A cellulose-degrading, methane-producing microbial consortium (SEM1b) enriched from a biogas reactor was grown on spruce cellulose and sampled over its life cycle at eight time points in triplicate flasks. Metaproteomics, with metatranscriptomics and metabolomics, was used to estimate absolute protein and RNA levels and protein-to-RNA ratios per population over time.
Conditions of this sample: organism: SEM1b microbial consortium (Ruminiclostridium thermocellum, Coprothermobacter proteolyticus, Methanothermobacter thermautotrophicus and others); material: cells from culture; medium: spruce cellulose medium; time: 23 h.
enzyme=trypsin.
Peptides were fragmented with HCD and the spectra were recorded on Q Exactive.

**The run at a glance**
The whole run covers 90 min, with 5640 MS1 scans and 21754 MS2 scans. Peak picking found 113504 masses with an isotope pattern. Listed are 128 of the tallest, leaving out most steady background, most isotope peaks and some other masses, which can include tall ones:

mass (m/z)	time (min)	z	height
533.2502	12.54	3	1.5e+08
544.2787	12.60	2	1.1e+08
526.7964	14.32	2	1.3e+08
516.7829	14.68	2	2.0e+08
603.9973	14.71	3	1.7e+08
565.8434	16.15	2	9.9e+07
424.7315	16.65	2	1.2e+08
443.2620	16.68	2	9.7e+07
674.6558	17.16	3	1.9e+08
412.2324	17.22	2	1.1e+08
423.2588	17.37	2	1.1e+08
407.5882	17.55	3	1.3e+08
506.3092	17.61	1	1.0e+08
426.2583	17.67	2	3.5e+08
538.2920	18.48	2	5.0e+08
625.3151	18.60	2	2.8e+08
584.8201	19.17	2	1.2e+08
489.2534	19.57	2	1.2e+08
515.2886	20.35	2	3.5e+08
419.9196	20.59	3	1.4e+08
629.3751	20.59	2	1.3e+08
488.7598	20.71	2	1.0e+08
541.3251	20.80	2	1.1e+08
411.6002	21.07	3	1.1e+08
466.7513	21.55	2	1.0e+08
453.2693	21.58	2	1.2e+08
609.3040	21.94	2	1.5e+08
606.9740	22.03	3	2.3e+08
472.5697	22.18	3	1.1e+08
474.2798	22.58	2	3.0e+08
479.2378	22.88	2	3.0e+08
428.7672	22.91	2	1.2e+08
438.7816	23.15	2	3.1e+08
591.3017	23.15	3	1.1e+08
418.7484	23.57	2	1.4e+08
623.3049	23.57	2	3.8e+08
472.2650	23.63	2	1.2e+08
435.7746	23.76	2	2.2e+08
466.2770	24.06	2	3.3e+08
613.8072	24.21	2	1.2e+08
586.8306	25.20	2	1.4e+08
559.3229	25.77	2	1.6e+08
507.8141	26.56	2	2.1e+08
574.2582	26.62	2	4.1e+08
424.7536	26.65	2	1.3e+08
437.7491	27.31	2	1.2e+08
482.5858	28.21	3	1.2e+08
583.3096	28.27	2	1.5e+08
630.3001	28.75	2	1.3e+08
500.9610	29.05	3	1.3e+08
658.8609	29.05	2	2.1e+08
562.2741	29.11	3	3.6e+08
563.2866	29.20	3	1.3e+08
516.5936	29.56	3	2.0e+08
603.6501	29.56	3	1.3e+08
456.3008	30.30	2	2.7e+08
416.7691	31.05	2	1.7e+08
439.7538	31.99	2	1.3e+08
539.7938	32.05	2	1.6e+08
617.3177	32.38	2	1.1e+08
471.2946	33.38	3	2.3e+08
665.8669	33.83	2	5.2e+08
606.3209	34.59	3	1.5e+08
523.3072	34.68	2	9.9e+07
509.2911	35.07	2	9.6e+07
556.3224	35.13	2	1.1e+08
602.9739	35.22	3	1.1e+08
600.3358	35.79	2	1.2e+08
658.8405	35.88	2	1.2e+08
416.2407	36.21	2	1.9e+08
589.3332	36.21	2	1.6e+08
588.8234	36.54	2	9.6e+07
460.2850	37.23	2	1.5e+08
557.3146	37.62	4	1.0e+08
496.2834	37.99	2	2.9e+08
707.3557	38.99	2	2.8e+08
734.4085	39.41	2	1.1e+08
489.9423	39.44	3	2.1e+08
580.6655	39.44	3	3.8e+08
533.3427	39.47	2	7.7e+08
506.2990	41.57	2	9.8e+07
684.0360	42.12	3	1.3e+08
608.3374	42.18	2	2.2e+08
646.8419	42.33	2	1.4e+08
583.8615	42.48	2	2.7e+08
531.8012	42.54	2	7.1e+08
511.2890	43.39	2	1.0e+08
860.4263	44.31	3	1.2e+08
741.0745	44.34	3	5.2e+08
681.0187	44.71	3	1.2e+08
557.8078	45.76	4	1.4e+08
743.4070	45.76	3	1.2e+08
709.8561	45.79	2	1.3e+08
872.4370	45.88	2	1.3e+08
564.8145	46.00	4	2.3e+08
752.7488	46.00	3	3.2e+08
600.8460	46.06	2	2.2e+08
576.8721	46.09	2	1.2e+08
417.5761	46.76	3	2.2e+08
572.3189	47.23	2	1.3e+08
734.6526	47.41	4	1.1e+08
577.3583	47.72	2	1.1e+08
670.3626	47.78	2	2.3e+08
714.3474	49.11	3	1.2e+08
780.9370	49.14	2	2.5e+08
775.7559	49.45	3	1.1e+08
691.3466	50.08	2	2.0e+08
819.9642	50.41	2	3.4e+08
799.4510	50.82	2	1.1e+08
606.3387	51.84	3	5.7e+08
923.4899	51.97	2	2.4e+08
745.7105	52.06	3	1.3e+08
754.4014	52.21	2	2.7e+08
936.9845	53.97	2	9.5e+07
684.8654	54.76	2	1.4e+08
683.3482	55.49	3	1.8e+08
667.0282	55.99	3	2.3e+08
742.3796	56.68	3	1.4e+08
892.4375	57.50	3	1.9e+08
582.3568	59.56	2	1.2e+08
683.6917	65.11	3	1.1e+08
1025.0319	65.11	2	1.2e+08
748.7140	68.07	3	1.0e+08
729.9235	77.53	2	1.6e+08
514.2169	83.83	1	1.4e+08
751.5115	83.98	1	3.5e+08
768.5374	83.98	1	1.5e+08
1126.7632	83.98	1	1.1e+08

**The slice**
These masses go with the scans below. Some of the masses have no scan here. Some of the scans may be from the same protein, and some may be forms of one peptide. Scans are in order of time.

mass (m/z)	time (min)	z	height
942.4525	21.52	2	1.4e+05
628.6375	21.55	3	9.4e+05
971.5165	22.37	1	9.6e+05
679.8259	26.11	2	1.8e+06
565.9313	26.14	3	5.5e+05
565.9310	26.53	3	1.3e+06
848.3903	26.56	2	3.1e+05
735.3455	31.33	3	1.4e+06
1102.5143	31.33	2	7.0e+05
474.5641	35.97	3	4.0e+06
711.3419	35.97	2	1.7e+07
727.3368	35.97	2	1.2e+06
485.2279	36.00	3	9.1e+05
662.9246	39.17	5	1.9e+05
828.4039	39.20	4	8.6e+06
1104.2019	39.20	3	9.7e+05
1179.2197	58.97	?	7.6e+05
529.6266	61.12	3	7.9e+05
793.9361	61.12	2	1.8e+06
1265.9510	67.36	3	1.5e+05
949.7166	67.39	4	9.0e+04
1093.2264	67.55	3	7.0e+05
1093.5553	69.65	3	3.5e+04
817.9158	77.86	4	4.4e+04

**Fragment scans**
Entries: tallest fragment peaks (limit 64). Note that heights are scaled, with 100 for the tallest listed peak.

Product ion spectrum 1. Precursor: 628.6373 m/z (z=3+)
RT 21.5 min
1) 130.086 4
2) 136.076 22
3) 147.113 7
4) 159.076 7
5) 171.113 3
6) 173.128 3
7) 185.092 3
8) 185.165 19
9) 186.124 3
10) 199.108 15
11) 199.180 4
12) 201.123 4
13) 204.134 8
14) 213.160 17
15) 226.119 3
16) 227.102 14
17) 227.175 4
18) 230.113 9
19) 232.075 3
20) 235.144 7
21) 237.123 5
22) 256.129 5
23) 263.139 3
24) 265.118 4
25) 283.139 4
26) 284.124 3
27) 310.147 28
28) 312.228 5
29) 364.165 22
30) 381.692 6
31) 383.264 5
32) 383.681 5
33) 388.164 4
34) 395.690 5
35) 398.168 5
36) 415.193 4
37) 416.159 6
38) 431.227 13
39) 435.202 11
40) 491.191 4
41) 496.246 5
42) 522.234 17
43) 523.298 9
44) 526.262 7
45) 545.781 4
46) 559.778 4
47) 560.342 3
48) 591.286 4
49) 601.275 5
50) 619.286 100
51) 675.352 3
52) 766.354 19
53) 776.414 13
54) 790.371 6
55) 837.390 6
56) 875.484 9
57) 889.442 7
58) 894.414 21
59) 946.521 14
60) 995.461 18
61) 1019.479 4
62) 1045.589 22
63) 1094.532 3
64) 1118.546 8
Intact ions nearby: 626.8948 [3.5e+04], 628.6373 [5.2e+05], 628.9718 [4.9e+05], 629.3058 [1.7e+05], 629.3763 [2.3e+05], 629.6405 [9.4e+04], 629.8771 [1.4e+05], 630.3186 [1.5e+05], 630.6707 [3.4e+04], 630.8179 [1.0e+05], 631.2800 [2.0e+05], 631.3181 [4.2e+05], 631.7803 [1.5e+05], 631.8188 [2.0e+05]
What each peak is: y1 +K = 147.113 | y2 +G = 204.134 | y3 +C(+57.02) = 364.165 | y4 +A = 435.202 | y5 +S = 522.234 | y6 +P = 619.286 | y6^2 = 310.147 | y7 +F = 766.354 | y7^2 = 383.681 | y8 +A = 837.390 | y9 +G = 894.414 | y10 +T = 995.461 | y11 +V = 1094.532 | b2 +PE = 227.102 | b3 +G = 284.124 | b4 +N = 398.168 | b5 +K = 526.262 | b7 +TY = 790.371 | b7^2 = 395.690 | b8 +V = 889.442 | b11 +TGA = 1118.546 | b11^2 = 559.778 | y1-17 = 130.086 | y2-18 = 186.124 | y6-18 = 601.275 | a2 = 199.108 | a3 = 256.129 | int. TG = 159.076 | int. VT-28 = 173.128 | int. PS = 185.092 | int. VT = 201.123 | int. TGA = 230.113 | int. AC(+57.02) = 232.075 | int. YV-28 = 235.144 | int. TY-28 = 237.123 | int. YV = 263.139 | int. TY = 265.118 | int. PSAC(+57.02) = 416.159 | immonium Y = 136.076
Candidate: PEGNKTYVTGAFPSAC(+57.02)GK
Confidence: high

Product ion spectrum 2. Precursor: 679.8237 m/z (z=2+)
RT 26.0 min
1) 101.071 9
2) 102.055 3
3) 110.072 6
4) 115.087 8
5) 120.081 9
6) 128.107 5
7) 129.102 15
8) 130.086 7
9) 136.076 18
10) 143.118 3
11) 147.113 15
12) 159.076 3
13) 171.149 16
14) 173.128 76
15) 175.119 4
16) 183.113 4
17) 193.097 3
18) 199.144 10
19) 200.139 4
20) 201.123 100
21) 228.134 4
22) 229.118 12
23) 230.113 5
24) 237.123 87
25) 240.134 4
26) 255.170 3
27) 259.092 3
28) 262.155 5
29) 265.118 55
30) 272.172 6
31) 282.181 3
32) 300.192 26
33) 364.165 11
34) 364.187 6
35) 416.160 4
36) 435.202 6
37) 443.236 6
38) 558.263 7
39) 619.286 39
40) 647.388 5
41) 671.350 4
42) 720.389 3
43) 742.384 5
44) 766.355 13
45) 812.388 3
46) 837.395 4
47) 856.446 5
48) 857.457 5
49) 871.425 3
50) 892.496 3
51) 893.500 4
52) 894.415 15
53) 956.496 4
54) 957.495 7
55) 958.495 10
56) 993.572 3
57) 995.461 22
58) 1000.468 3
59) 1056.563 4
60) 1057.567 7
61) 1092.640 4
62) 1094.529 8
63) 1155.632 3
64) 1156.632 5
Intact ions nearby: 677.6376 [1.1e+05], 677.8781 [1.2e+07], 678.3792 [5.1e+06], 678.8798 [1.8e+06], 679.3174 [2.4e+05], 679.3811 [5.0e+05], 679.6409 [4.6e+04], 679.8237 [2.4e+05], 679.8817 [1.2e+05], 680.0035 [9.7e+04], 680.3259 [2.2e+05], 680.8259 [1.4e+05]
Compared with scan 1, this peptide measures about 525.26 Da lighter. Shared peaks include scan 1's y3, y4, y6, y7, y8, y9, y10 and y11. Moved by the same mass: that scan's b7 to 265.118 (b2 here), b8 to 364.187 (b3 here).
What each peak is: y1 +K = 147.113 | y3 +C(+57.02)G = 364.165 | y4 +A = 435.202 | y6 +PS = 619.286 | y7 +F = 766.355 | y8 +A = 837.395 | y9 +G = 894.415 | y10 +T = 995.461 | y11 +V = 1094.529 | b2 +TY = 265.118 | b3 +V = 364.187 | y1-18 = 129.102 | y1-17 = 130.086 | a2 = 237.123 | int. TG = 159.076 | int. VT-28 = 173.128 | int. VT-18 = 183.113 | int. VT = 201.123 | int. TGA = 230.113 | int. PSAC(+57.02) = 416.160 | immonium F = 120.081 | immonium Y = 136.076
Candidate: TYVTGAFPSAC(+57.02)GK
Confidence: high

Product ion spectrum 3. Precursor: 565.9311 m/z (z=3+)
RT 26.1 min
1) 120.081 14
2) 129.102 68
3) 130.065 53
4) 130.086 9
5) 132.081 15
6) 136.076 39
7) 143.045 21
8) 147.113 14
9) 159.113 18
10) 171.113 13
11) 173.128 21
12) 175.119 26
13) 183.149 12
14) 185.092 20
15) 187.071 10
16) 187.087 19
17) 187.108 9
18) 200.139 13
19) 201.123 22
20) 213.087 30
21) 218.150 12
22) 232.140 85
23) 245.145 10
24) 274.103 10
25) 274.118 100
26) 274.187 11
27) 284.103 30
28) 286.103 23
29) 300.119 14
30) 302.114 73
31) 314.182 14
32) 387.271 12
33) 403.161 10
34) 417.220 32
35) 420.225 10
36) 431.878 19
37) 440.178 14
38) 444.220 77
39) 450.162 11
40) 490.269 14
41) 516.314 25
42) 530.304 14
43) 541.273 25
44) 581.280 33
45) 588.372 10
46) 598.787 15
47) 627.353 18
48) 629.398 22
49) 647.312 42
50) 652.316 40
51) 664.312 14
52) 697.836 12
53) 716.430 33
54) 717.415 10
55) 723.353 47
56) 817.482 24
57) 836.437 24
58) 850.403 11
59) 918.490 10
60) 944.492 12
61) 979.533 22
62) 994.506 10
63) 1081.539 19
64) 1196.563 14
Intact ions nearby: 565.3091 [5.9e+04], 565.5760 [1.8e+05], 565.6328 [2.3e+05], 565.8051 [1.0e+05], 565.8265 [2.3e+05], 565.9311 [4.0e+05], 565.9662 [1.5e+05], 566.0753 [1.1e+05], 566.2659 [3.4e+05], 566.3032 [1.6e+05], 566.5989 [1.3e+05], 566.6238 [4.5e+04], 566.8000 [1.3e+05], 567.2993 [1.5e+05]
What each peak is: y1 +R = 175.119 | y2 +G = 232.140 | y4 +PN(+0.98) = 444.220 | y5 +H = 581.280 | y6 +A = 652.316 | y7 +A = 723.353 | y8 +L = 836.437 | y10 +GT = 994.506 | y11 +S = 1081.539 | y11^2 = 541.273 | y12 +D = 1196.563 | y12^2 = 598.787 | y13^2 +P = 647.312 | y13^3 = 431.878 | y14^2 +T = 697.836 | b2 +DW = 302.114 | b3 +T = 403.161 | b2-18 = 284.103 | a2 = 274.118 | int. PD-28 = 185.092 | int. PD = 213.087 | int. PDS = 300.119
Candidate: DWTPDSGTLAAHPN(+0.98)GR
Confidence: high

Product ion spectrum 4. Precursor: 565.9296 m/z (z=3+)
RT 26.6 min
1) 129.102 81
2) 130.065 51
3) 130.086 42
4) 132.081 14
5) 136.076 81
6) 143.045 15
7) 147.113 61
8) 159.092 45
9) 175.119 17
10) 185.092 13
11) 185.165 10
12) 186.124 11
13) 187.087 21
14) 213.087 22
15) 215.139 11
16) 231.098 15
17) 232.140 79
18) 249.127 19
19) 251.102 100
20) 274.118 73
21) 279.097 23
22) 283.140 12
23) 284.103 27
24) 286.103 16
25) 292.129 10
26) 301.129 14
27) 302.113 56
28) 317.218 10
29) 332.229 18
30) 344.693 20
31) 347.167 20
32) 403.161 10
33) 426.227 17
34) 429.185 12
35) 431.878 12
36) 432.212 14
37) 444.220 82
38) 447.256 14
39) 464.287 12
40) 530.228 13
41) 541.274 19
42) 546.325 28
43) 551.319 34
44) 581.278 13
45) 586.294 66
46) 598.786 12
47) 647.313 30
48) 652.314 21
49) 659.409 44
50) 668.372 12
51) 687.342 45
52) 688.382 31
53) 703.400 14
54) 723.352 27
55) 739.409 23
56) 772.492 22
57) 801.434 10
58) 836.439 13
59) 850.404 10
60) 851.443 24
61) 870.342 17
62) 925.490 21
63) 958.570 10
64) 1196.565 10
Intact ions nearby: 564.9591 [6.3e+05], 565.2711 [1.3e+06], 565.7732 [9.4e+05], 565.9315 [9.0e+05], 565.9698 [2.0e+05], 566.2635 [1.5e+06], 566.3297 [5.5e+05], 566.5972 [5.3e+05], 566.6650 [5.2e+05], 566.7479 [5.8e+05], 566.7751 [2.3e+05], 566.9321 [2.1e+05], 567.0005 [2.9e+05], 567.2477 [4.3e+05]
The same precursor as scan 3 and at about the same time. The peaks in common include scan 3's y6, y7, y8, y11^2, y12, y12^2, y13^2 and y13^3.
What each peak is: y1 +R = 175.119 | y2 +G = 232.140 | y3 +N(+0.98) = 347.167 | y4 +P = 444.220 | y5 +H = 581.278 | y6 +A = 652.314 | y7 +A = 723.352 | y8 +L = 836.439 | y11^2 +SGT = 541.274 | y12 +D = 1196.565 | y12^2 = 598.786 | y13^2 +P = 647.313 | y13^3 = 431.878 | b2 +DW = 302.113 | b3 +T = 403.161 | b2-18 = 284.103 | a2 = 274.118 | immonium W = 159.092 | y13^3 13C = 432.212
Candidate: DWTPDSGTLAAHPN(+0.98)GR
Confidence: high

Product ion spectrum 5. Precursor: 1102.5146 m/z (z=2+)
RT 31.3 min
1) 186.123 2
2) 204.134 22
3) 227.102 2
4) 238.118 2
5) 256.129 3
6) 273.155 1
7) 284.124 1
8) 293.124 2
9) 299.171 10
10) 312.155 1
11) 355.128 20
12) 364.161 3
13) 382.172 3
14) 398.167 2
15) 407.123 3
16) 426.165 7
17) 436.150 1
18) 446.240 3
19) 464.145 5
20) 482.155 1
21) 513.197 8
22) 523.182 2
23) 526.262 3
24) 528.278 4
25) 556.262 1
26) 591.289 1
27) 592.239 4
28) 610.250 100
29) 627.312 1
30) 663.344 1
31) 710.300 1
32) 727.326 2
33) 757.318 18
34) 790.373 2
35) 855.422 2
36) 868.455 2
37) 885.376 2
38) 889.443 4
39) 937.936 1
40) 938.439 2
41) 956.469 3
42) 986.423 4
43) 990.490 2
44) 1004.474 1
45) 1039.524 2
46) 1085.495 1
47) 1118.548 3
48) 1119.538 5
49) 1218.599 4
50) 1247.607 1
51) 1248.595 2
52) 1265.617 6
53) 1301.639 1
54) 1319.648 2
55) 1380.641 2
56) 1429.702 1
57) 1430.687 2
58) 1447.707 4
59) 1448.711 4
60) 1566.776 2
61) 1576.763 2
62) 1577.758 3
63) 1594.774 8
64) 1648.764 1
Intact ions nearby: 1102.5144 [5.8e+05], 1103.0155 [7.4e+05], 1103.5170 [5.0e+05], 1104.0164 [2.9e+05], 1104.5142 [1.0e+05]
What each peak is: y2 +GK = 204.134 | y3 +C(+47.98) = 355.128 | y4 +A = 426.165 | y5 +S = 513.197 | y6 +P = 610.250 | y7 +F = 757.318 | y9 +GA = 885.376 | y10 +T = 986.423 | y11 +V = 1085.495 | y16 = 1648.764 | y18^2 +PE = 937.936 | b5 = 556.262 | b7 +GN = 727.326 | b8 +K = 855.422 | b9 +T = 956.469 | b10 +Y = 1119.538 | b11 +V = 1218.599 | b12 +T = 1319.648 | b14 +GA = 1447.707 | b15 +F = 1594.774 | y2-18 = 186.123 | y6-18 = 592.239 | b3-18 = 312.155 | b7-17 = 710.300 | b12-18 = 1301.639 | b14-18 = 1429.702 | b14-17 = 1430.687 | b15-18 = 1576.763 | b15-17 = 1577.758 | a15 = 1566.776 | int. PE = 227.102 | int. PSA-18 = 238.118 | int. PSA = 256.129 | int. PEG = 284.124 | int. PEGN = 398.167 | int. PSAC(+47.98) = 407.123 | int. PSAC(+47.98)G = 464.145 | int. PEGNK = 526.262 | int. PEGNKT = 627.312 | y18^2 13C = 938.439 | b14 13C = 1448.711
Candidate: ITDPEGNKTYVTGAFPSAC(+47.98)GK
Confidence: fairly high

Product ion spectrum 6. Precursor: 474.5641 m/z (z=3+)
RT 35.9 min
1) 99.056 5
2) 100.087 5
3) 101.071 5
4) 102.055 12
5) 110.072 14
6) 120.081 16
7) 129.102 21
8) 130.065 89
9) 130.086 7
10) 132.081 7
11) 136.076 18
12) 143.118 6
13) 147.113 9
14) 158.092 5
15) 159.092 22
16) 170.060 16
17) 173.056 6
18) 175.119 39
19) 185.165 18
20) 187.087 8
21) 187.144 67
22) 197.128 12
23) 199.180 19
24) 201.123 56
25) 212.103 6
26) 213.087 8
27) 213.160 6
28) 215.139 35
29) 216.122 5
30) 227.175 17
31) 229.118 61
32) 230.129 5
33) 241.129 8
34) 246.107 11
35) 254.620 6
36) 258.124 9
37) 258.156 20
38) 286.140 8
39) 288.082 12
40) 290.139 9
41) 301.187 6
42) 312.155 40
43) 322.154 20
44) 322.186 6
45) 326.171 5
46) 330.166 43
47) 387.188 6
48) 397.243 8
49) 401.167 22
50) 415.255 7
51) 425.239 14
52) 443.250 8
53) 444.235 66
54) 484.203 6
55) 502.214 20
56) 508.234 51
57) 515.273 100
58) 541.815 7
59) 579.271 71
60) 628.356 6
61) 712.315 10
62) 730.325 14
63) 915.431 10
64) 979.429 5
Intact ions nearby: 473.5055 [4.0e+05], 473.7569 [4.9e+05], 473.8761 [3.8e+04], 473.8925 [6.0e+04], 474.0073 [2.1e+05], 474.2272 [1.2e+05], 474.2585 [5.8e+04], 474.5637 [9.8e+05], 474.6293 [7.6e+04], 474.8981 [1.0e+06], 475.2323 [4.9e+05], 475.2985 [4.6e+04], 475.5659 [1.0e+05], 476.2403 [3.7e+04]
What each peak is: y1 +R = 175.119 | y2 +M(+15.99) = 322.154 | y3 +W = 508.234 | y3^2 = 254.620 | y4 +A = 579.271 | y4^2 = 290.139 | y8 = 979.429 | b2 +VE = 229.118 | b3 +T = 330.166 | b4 +I = 443.250 | b7 +GDD = 730.325 | y1-17 = 158.092 | y2-64 = 258.156 | y3-64 = 444.235 | y3-17^2 = 246.107 | y4-64 = 515.273 | y5-64 = 628.356 | y8-64 = 915.431 | b3-18 = 312.155 | b4-18 = 425.239 | b7-18 = 712.315 | a2 = 201.123 | a4 = 415.255 | int. IGD = 286.140 | int. GDD = 288.082 | int. TIGD = 387.188 | int. IGDD = 401.167 | immonium E = 102.055 | immonium W = 159.092
Candidate: VETIGDDIAWM(+15.99)R
Confidence: high

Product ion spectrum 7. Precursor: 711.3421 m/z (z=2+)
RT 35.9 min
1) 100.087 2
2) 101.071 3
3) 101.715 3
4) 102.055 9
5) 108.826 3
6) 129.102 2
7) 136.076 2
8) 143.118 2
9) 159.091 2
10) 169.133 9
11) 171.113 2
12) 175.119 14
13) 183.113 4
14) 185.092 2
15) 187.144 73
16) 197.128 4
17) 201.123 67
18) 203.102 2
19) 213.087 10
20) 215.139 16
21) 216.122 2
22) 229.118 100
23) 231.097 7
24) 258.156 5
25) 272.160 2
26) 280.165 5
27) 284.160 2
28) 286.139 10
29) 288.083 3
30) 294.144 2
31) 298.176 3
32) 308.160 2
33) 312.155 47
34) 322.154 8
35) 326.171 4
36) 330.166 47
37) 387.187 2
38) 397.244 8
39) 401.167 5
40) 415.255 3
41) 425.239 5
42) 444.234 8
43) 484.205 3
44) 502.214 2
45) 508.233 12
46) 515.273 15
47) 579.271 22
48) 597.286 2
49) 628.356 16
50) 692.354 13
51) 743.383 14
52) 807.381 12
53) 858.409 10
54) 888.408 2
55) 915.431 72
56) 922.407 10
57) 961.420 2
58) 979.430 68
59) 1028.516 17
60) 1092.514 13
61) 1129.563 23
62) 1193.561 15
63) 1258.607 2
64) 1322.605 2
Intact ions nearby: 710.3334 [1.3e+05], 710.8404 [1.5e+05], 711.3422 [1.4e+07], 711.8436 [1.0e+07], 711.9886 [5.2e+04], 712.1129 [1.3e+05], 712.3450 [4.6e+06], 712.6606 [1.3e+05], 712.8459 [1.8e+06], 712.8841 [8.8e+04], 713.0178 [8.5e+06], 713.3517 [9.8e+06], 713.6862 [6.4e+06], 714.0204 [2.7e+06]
Same neutral mass as scan 6, at another charge and at about the same time. Recurring here: scan 6's b2, b3, y1, y2, y3, y4 and y8.
What each peak is: y1 +R = 175.119 | y2 +M(+15.99) = 322.154 | y3 +W = 508.233 | y4 +A = 579.271 | y5 +I = 692.354 | y6 +D = 807.381 | y7 +D = 922.407 | y8 +G = 979.430 | y9 +I = 1092.514 | y10 +T = 1193.561 | y10^2 = 597.286 | y11 +E = 1322.605 | b2 +VE = 229.118 | b3 +T = 330.166 | y2-64 = 258.156 | y3-64 = 444.234 | y4-64 = 515.273 | y5-64 = 628.356 | y6-64 = 743.383 | y7-64 = 858.409 | y8-64 = 915.431 | y8-18 = 961.420 | y9-64 = 1028.516 | y10-64 = 1129.563 | y11-64 = 1258.607 | b3-18 = 312.155 | b4-18 = 425.239 | a2 = 201.123 | int. IG-28 = 143.118 | int. IG = 171.113 | int. TI-28 = 187.144 | int. TI-18 = 197.128 | int. ET-28 = 203.102 | int. ET-18 = 213.087 | int. TI = 215.139 | int. ET = 231.097 | int. TIG = 272.160 | int. IGD = 286.139 | int. GDD = 288.083 | int. TIGD = 387.187 | int. IGDD = 401.167 | immonium E = 102.055 | immonium W = 159.091
Candidate: VETIGDDIAWM(+15.99)R
Confidence: high

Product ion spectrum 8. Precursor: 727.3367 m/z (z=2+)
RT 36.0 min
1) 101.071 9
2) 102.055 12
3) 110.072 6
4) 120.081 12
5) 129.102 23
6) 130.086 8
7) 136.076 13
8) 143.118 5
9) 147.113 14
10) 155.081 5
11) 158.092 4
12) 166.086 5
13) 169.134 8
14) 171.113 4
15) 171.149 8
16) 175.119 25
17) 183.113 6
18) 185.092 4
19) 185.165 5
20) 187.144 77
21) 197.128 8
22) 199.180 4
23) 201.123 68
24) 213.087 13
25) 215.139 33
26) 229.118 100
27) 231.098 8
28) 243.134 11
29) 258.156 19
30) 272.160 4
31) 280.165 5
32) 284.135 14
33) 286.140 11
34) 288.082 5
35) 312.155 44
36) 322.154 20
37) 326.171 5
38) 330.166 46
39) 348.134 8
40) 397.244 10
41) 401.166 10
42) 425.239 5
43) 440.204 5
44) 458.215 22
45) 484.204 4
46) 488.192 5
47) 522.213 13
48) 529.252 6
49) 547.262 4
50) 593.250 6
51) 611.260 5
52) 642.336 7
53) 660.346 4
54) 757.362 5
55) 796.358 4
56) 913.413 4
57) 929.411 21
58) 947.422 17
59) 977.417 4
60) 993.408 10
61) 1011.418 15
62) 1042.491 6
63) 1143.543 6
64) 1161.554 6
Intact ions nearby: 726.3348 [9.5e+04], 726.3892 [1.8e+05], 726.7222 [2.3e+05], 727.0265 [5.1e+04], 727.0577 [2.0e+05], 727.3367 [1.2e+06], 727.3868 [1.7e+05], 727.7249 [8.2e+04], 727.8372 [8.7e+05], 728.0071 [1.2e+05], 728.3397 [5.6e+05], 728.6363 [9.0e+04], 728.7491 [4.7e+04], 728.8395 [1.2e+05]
Against scan 6, the neutral mass is about 31.99 Da heavier. Shared peaks include scan 6's b2, b3, y1 and y2. Shifted by that mass: scan 6's y4 to 611.260, y8 to 1011.418.
What each peak is: y1 +R = 175.119 | y2 +M(+15.99) = 322.154 | y4 +AW(+31.99) = 611.260 | y8 = 1011.418 | b2 +VE = 229.118 | b3 +T = 330.166 | y1-17 = 158.092 | y2-64 = 258.156 | y3-18 = 522.213 | y4-64 = 547.262 | y4-18 = 593.250 | y5-64 = 660.346 | y8-64 = 947.422 | y8-18 = 993.408 | y10-64 = 1161.554 | b3-18 = 312.155 | b4-18 = 425.239 | a2 = 201.123 | int. TIG = 272.160 | int. IGD = 286.140 | int. GDD = 288.082 | int. IGDD = 401.166 | immonium E = 102.055
Candidate: VETIGDDIAW(+31.99)M(+15.99)R
Confidence: fairly high

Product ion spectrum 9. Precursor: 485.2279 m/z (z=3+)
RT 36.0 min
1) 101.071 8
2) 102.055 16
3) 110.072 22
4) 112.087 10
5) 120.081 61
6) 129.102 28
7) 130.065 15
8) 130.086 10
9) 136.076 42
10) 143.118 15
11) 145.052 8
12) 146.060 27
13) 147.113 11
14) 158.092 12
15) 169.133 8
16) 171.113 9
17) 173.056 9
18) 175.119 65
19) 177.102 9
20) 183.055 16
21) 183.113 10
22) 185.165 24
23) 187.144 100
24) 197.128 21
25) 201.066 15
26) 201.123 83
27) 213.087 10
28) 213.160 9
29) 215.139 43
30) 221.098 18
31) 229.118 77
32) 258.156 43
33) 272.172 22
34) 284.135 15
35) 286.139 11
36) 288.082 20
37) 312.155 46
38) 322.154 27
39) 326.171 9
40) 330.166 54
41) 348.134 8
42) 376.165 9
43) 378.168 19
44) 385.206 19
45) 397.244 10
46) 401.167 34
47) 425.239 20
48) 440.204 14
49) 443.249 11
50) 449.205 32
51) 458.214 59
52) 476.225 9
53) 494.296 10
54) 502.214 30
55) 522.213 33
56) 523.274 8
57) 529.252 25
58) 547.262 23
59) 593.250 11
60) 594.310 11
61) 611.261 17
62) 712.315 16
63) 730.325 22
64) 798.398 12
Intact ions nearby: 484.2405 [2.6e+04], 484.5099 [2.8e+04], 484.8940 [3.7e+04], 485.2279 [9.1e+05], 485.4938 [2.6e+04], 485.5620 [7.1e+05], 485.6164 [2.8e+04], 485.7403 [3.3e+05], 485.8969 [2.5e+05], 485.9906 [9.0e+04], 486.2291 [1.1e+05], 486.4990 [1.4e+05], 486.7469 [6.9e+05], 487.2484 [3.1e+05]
Same neutral mass as scan 8, at another charge and at about the same time. Shared peaks include that scan's b2, b3, y1, y2 and y4.
What each peak is: y1 +R = 175.119 | y2 +M(+15.99) = 322.154 | y4 +AW(+31.99) = 611.261 | b2 +VE = 229.118 | b3 +T = 330.166 | b4 +I = 443.249 | b7 +GDD = 730.325 | y1-17 = 158.092 | y2-64 = 258.156 | y3-64 = 476.225 | y3-18 = 522.213 | y4-64 = 547.262 | y4-18 = 593.250 | b3-18 = 312.155 | b4-18 = 425.239 | b7-18 = 712.315 | a2 = 201.123 | int. IGD = 286.139 | int. GDD = 288.082 | int. IGDD = 401.167 | immonium E = 102.055 | immonium R-17 = 112.087
Candidate: VETIGDDIAW(+31.99)M(+15.99)R
Confidence: fairly high

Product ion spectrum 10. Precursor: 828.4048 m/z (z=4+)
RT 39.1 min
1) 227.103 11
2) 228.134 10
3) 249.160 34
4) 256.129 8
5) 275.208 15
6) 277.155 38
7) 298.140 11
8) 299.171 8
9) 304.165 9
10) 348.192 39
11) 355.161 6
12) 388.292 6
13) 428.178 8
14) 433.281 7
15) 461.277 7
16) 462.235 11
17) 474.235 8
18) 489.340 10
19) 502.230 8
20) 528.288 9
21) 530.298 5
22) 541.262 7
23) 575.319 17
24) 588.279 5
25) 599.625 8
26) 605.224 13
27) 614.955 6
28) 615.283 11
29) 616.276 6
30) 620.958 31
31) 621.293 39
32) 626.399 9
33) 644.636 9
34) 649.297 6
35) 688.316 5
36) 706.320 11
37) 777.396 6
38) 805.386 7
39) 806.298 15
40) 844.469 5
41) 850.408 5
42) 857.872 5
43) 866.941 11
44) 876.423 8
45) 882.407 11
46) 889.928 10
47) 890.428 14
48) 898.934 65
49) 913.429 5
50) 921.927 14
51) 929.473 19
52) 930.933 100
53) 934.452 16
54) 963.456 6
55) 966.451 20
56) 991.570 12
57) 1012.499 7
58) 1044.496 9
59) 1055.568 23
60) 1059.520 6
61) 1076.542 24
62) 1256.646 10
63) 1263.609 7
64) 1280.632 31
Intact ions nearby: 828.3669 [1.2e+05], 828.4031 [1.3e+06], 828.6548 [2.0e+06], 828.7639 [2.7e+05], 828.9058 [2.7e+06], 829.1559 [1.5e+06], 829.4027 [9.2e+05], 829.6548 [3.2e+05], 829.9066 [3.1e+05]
What each peak is: y2 +KK = 275.208 | y3 +I = 388.292 | y4 +T = 489.340 | y5 +H = 626.399 | y7 +AM(+15.99) = 844.469 | y9 +PN = 1055.568 | y9^2 = 528.288 | y11 +SN = 1256.646 | y16^2 = 882.407 | y17^2 +P = 930.933 | y17^3 = 620.958 | y18^2 +A = 966.451 | y18^3 = 644.636 | y20^2 +GV = 1044.496 | b2 +LY = 277.155 | b3 +A = 348.192 | b4 +I = 461.277 | b5 +N = 575.319 | b9 = 929.473 | b10 +F = 1076.542 | b12 +FG = 1280.632 | y9-64 = 991.570 | y16-64^2 = 850.408 | y17-64^2 = 898.934 | y17-18^2 = 921.927 | y18-64^2 = 934.452 | y20-64^2 = 1012.499 | b10-17 = 1059.520 | b12-17 = 1263.609 | a2 = 249.160 | a4 = 433.281 | int. PE = 227.103 | int. IN = 228.134 | int. PGT = 256.129 | int. PEA = 298.140 | int. AIN = 299.171 | int. FGV = 304.165 | int. PEAG = 355.161 | int. YAIN = 462.235 | int. PEAGF = 502.230 | int. PGTSM(+15.99)D = 605.224 | int. PEAGFF = 649.297 | y17^3 13C = 621.293
Candidate: LYAINPEAGFFGVAPGTSM(+15.99)DSNPNAM(+15.99)HTIKK
Confidence: high

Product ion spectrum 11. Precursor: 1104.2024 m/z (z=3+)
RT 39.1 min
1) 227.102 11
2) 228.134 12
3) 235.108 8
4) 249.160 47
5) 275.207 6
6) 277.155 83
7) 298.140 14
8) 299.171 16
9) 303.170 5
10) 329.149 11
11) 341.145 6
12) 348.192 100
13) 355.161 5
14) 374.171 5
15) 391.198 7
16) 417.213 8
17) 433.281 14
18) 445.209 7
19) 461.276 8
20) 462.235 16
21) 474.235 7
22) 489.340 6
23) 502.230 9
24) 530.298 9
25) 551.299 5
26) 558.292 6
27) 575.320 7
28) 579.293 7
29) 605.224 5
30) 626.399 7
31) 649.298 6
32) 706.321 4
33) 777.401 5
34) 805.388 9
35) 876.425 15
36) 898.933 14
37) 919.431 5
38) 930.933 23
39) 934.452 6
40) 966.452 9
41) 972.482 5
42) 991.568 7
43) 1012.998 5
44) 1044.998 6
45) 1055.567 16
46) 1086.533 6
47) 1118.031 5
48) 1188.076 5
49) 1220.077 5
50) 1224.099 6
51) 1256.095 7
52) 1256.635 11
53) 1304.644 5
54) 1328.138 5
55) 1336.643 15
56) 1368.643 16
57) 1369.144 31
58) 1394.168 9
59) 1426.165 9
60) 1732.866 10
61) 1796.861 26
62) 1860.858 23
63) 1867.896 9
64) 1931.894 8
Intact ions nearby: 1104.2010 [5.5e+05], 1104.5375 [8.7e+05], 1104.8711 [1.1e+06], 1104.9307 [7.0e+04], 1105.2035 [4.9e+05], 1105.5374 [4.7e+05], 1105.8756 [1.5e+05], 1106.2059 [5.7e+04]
The same neutral mass as scan 10, at another charge and at about the same time. The peaks in common include that scan's b5, y2, y4, y5, y9, y11, y17^2 and y18^2.
What each peak is: y2 +KK = 275.207 | y4 +TI = 489.340 | y5 +H = 626.399 | y9 = 1055.567 | y11 +SN = 1256.635 | y17 = 1860.858 | y17^2 = 930.933 | y18 +A = 1931.894 | y18^2 = 966.452 | y21^2 +FGV = 1118.031 | y23^2 +GF = 1220.077 | y26^2 +PEA = 1368.643 | b2 +LY = 277.155 | b3 +A = 348.192 | b4 +I = 461.276 | b5 +N = 575.320 | y9-64 = 991.568 | y17-64 = 1796.861 | y17-64^2 = 898.933 | y18-64 = 1867.896 | y18-64^2 = 934.452 | y23-64^2 = 1188.076 | y26-64^2 = 1336.643 | b5-17 = 558.292 | a2 = 249.160 | a4 = 433.281 | int. PE = 227.102 | int. IN = 228.134 | int. YA = 235.108 | int. PEA = 298.140 | int. AIN = 299.171 | int. NPE = 341.145 | int. PEAG = 355.161 | int. YAIN = 462.235 | int. PEAGF = 502.230 | int. PGTSM(+15.99)D = 605.224 | int. PEAGFF = 649.298 | y26^2 13C = 1369.144
Candidate: LYAINPEAGFFGVAPGTSM(+15.99)DSNPNAM(+15.99)HTIKK
Confidence: fairly high

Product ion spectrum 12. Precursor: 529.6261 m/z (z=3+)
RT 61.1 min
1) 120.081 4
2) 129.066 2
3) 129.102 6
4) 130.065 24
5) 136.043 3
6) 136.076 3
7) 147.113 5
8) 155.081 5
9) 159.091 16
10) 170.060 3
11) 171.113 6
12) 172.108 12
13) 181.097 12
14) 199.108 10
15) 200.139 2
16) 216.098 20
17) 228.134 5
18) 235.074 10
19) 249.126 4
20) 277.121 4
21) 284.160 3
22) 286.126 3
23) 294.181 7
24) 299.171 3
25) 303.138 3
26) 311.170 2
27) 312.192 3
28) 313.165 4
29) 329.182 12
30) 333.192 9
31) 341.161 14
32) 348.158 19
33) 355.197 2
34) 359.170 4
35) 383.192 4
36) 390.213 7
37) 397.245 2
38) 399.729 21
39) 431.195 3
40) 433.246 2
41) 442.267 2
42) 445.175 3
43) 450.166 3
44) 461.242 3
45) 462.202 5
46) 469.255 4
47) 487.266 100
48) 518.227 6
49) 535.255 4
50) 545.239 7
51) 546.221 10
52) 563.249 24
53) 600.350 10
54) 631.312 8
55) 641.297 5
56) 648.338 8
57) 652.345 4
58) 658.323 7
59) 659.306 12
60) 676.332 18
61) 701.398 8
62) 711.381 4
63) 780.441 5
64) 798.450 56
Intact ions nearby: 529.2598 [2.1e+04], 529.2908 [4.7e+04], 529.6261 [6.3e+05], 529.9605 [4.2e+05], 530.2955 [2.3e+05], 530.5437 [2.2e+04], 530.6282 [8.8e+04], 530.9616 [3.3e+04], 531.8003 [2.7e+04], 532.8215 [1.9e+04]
What each peak is: y1 +K = 147.113 | y2 +W = 333.192 | y3 +G = 390.213 | y4 +P = 487.266 | y5 +I = 600.350 | y6 +T = 701.398 | y7 +P = 798.450 | y7^2 = 399.729 | b2 +TN = 216.098 | b3 +L = 329.182 | b5 +AM(+31.99) = 563.249 | b6 +L = 676.332 | y1-18 = 129.102 | y4-18 = 469.255 | y7-18 = 780.441 | b3-18 = 311.170 | b4-17 = 383.192 | b5-18 = 545.239 | b5-17 = 546.221 | b6-18 = 658.323 | b6-17 = 659.306 | a5 = 535.255 | a6 = 648.338 | int. PG = 155.081 | int. PT-28 = 171.113 | int. PT-18 = 181.097 | int. PT = 199.108 | int. NL-28 = 200.139 | int. NL = 228.134 | int. AM(+31.99) = 235.074 | int. M(+31.99)L-28 = 249.126 | int. M(+31.99)L = 277.121 | int. IPT-18 = 294.181 | int. NLA = 299.171 | int. IPT = 312.192 | int. PGW = 341.161 | int. LAM(+31.99) = 348.158 | int. LAM(+31.99)L = 461.242 | int. NLAM(+31.99) = 462.202 | int. PTIPGW = 652.345 | immonium W = 159.091
Candidate: TNLAM(+31.99)LIPTIPGWK
Confidence: fairly high

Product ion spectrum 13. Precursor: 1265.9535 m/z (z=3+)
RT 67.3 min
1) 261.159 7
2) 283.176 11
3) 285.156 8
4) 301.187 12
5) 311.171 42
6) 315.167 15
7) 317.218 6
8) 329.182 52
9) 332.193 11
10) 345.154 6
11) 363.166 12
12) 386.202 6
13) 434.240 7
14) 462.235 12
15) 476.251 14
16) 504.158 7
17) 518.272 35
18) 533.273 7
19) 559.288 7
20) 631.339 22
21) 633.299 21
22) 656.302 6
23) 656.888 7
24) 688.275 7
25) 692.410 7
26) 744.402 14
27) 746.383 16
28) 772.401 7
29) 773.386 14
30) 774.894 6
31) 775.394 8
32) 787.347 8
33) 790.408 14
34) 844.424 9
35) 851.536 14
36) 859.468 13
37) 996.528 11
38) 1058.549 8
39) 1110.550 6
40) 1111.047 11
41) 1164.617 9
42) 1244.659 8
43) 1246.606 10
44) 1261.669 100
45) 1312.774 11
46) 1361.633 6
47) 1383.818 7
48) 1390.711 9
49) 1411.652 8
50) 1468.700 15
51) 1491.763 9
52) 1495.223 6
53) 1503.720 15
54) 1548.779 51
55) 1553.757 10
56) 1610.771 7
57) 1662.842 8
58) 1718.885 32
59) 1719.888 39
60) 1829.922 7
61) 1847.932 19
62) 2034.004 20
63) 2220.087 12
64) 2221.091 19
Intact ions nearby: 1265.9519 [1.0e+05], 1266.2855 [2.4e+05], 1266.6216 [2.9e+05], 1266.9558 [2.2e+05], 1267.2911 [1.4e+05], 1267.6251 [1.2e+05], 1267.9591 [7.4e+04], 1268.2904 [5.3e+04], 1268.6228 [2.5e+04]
What each peak is: y3 +QGK = 332.193 | y4 +W = 518.272 | y5 +D = 633.299 | y6 +I = 746.383 | y7 +L = 859.468 | y8 +H = 996.528 | y10 +PA = 1164.617 | y11 +P = 1261.669 | y11^2 = 631.339 | y12 +E = 1390.711 | y13 +T = 1491.763 | y14 +G = 1548.779 | y14^2 = 774.894 | y16 +GI = 1718.885 | y17 +E = 1847.932 | y18 +W = 2034.004 | y19 +W = 2220.087 | y19^2 = 1110.550 | y25^2 = 1411.652 | y27^2 +AL = 1503.720 | b3 +NTI = 329.182 | b4 +F = 476.251 | b7 +TNV = 790.408 | y3-17 = 315.167 | y17-18 = 1829.922 | b3-18 = 311.171 | b5-18 = 559.288 | b7-18 = 772.401 | b7-17 = 773.386 | b8-17 = 844.424 | b10-17 = 1058.549 | a3 = 301.187 | int. IF = 261.159 | int. NVA = 285.156 | int. FTN-18 = 345.154 | int. FTN = 363.166 | int. TNVA = 386.202 | int. FTNV = 462.235 | y14^2 13C = 775.394 | y19^2 13C = 1111.047 | y16 13C = 1719.888 | y19 13C = 2221.091
Candidate: NTIFTNVALTDDGDVWWEGIGTEPPAHLIDWQGK
Confidence: high

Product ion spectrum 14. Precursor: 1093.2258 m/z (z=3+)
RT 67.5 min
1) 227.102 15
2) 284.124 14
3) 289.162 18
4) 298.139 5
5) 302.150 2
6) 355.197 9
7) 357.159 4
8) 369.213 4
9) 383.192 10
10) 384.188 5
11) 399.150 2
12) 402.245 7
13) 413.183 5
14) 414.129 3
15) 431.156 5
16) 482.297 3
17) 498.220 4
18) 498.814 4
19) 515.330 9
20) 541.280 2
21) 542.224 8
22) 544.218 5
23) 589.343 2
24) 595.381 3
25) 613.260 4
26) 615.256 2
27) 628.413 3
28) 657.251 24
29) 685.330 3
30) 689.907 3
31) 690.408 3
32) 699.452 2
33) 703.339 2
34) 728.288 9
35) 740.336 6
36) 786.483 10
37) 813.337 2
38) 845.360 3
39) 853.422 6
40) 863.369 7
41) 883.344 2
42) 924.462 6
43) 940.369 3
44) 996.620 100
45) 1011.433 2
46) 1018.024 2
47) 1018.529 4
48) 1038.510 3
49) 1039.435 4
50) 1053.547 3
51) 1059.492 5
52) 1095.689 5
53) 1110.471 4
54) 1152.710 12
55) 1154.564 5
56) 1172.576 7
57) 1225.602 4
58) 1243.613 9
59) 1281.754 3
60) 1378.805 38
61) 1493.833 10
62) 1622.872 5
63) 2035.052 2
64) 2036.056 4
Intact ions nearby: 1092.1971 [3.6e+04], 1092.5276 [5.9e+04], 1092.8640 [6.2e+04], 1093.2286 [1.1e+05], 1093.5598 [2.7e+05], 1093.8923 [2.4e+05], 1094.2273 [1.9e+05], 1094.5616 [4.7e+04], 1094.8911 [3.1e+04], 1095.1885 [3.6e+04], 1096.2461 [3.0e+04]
What each peak is: y3 +GGR = 289.162 | y4 +I = 402.245 | y5 +L = 515.330 | y6 +I = 628.413 | y7 +A = 699.452 | y8 +S = 786.483 | y10 +PI = 996.620 | y10^2 = 498.814 | y11 +V = 1095.689 | y12 +G = 1152.710 | y13 +E = 1281.754 | y14 +P = 1378.805 | y14^2 = 689.907 | y15 +D = 1493.833 | y16 +E = 1622.872 | y19 +PEW = 2035.052 | y19^2 = 1018.024 | y20^2 +A = 1053.547 | b7 = 703.339 | b8 +C(+57.02) = 863.369 | b10 +PV = 1059.492 | b11 +I = 1172.576 | b12 +A = 1243.613 | b3-18 = 302.150 | b7-18 = 685.330 | b8-18 = 845.360 | b11-18 = 1154.564 | b12-18 = 1225.602 | int. PE = 227.102 | int. PEG = 284.124 | int. APE = 298.139 | int. C(+57.02)PV = 357.159 | int. PISA = 369.213 | int. PEGV = 383.192 | int. PASQ = 384.188 | int. DPEG = 399.150 | int. PEW = 413.183 | int. WED = 431.156 | int. PISAI = 482.297 | int. PEWE = 542.224 | int. PASQC(+57.02) = 544.218 | int. PISAIL = 595.381 | int. PEWED = 657.251 | y14^2 13C = 690.408 | y19^2 13C = 1018.529 | y19 13C = 2036.056
Candidate: FTAPASQC(+57.02)PVIAPEWEDPEGVPISAILIGGR
Confidence: high

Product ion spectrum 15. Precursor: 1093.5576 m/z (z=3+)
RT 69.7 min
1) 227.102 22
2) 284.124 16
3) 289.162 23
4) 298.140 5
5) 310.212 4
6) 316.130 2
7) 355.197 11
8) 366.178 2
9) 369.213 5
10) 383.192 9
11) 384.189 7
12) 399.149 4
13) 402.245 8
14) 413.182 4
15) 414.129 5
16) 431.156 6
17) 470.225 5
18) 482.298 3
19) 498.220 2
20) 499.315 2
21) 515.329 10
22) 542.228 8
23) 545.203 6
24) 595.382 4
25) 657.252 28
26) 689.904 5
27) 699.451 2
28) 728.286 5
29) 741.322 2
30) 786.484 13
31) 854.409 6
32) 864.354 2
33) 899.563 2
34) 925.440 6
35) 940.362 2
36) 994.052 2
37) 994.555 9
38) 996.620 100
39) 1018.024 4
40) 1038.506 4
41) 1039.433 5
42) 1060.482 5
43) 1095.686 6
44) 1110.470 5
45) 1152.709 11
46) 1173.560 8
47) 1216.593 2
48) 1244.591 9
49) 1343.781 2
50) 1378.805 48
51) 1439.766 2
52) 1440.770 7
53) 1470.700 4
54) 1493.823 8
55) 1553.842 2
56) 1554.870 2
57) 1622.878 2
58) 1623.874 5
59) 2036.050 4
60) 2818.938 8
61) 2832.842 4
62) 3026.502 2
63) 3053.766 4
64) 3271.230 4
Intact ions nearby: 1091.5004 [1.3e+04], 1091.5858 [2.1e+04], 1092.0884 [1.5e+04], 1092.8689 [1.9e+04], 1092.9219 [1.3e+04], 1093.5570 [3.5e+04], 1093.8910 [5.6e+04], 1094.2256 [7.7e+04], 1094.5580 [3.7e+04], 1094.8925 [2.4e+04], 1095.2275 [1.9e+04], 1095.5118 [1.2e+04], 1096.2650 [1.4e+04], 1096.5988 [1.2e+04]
Compared with scan 14, the neutral mass is about 1.00 Da heavier. Recurring here: that scan's y10, y11, y12, y14, y14^2, y15, y16 and y19^2. Shifted by that mass: scan 14's b8 to 864.354, b10 to 1060.482, b11 to 1173.560, b12 to 1244.591.
What each peak is: y3 +GGR = 289.162 | y4 +I = 402.245 | y5 +L = 515.329 | y7 +AI = 699.451 | y8 +S = 786.484 | y9 +I = 899.563 | y10 +P = 996.620 | y11 +V = 1095.686 | y12 +G = 1152.709 | y14 +PE = 1378.805 | y14^2 = 689.904 | y15 +D = 1493.823 | y16 +E = 1622.878 | y19^2 +PEW = 1018.024 | b8 = 864.354 | b10 +PV = 1060.482 | b11 +I = 1173.560 | b12 +A = 1244.591 | b14 +PE = 1470.700 | int. PE = 227.102 | int. PEG = 284.124 | int. APE = 298.140 | int. PVI = 310.212 | int. EW = 316.130 | int. PISA = 369.213 | int. PEGV = 383.192 | int. DPEG = 399.149 | int. PEW = 413.182 | int. WED = 431.156 | int. PISAI = 482.298 | int. PEWE = 542.228 | int. PASQ(+0.98)C(+57.02) = 545.203 | int. PISAIL = 595.382 | int. PEWED = 657.252
Candidate: FTAPASQ(+0.98)C(+57.02)PVIAPEWEDPEGVPISAILIGGR
Confidence: fairly high

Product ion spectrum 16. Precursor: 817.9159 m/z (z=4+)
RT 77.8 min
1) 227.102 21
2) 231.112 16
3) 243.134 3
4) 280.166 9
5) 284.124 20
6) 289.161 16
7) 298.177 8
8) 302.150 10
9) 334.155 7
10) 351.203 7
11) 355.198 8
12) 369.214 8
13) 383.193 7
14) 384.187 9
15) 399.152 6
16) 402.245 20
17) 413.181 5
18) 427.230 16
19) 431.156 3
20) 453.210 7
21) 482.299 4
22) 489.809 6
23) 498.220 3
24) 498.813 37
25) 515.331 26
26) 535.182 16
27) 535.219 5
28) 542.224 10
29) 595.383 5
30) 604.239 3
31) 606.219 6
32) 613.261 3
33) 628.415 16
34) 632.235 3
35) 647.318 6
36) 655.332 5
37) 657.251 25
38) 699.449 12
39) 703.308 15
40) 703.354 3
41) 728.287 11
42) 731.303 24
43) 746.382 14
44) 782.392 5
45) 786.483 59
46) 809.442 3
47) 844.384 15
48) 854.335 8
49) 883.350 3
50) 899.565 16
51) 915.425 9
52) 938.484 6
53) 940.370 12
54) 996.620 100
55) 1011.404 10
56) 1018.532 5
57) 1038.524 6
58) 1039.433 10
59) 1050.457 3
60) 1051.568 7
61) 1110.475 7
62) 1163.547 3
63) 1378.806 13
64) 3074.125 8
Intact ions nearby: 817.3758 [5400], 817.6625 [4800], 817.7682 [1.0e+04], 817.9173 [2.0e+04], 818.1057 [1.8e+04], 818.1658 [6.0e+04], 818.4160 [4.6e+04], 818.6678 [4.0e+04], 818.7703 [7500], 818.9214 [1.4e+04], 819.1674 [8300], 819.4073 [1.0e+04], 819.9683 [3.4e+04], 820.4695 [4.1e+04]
What each peak is: y3 +GGR = 289.161 | y4 +I = 402.245 | y5 +L = 515.331 | y6 +I = 628.415 | y7 +A = 699.449 | y8 +S = 786.483 | y9 +I = 899.565 | y10 +P = 996.620 | y10^2 = 498.813 | y14 = 1378.806 | b8 = 854.335 | b10 +PV = 1050.457 | b11 +I = 1163.547 | y10-18^2 = 489.809 | b2-18 = 231.112 | b3-18 = 302.150 | int. PE = 227.102 | int. PIS-18 = 280.166 | int. PEG = 284.124 | int. PIS = 298.177 | int. PISA = 369.214 | int. PEGV = 383.193 | int. PASQ = 384.187 | int. DPEG = 399.152 | int. PEW = 413.181 | int. WED = 431.156 | int. PISAI = 482.299 | int. PASQC(+47.98) = 535.182 | int. PEWE = 542.224 | int. PISAIL = 595.383 | int. PASQC(+47.98)P = 632.235 | int. PEWED = 657.251
Candidate: FTAPASQC(+47.98)PVIAPEWEDPEGVPISAILIGGR
Confidence: low

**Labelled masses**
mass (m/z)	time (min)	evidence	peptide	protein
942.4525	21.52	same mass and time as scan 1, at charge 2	PEGNKTYVTGAFPSAC(+57.02)GK	pckG
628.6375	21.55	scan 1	PEGNKTYVTGAFPSAC(+57.02)GK	pckG
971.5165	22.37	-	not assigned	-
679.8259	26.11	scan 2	TYVTGAFPSAC(+57.02)GK	pckG
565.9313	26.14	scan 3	DWTPDSGTLAAHPN(+0.98)GR	pckG
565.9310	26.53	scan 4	DWTPDSGTLAAHPN(+0.98)GR	pckG
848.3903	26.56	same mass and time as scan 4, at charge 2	DWTPDSGTLAAHPN(+0.98)GR	pckG
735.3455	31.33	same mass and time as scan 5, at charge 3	ITDPEGNKTYVTGAFPSAC(+47.98)GK	pckG
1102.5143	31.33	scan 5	ITDPEGNKTYVTGAFPSAC(+47.98)GK	pckG
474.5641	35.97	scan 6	VETIGDDIAWM(+15.99)R	pckG
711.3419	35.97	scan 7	VETIGDDIAWM(+15.99)R	pckG
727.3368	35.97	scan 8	VETIGDDIAW(+31.99)M(+15.99)R	pckG
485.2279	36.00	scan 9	VETIGDDIAW(+31.99)M(+15.99)R	pckG
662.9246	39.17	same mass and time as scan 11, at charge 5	LYAINPEAGFFGVAPGTSM(+15.99)DSNPNAM(+15.99)HTIKK	pckG
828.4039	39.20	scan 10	LYAINPEAGFFGVAPGTSM(+15.99)DSNPNAM(+15.99)HTIKK	pckG
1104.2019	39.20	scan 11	LYAINPEAGFFGVAPGTSM(+15.99)DSNPNAM(+15.99)HTIKK	pckG
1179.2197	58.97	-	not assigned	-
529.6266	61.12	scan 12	TNLAM(+31.99)LIPTIPGWK	pckG
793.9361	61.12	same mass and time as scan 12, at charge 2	TNLAM(+31.99)LIPTIPGWK	pckG
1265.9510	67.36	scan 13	NTIFTNVALTDDGDVWWEGIGTEPPAHLIDWQGK	pckG
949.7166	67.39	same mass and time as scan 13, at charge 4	NTIFTNVALTDDGDVWWEGIGTEPPAHLIDWQGK	pckG
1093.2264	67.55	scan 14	FTAPASQC(+57.02)PVIAPEWEDPEGVPISAILIGGR	pckG
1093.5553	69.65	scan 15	FTAPASQ(+0.98)C(+57.02)PVIAPEWEDPEGVPISAILIGGR	pckG
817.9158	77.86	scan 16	FTAPASQC(+47.98)PVIAPEWEDPEGVPISAILIGGR (only a guess)	pckG, if the peptide is right

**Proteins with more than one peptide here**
- Scans 1, 2, 3, 4, 5, 6, 7, 8, 9, 10, 11, 12, 13, 14 and 15: 9 peptides of Phosphoenolpyruvate carboxykinase [GTP] (pckG, A3DJE3, Acetivibrio thermocellus). These scans cover residues 250-296 and 303-414 of its 605 residues. Scan 16 may belong here too.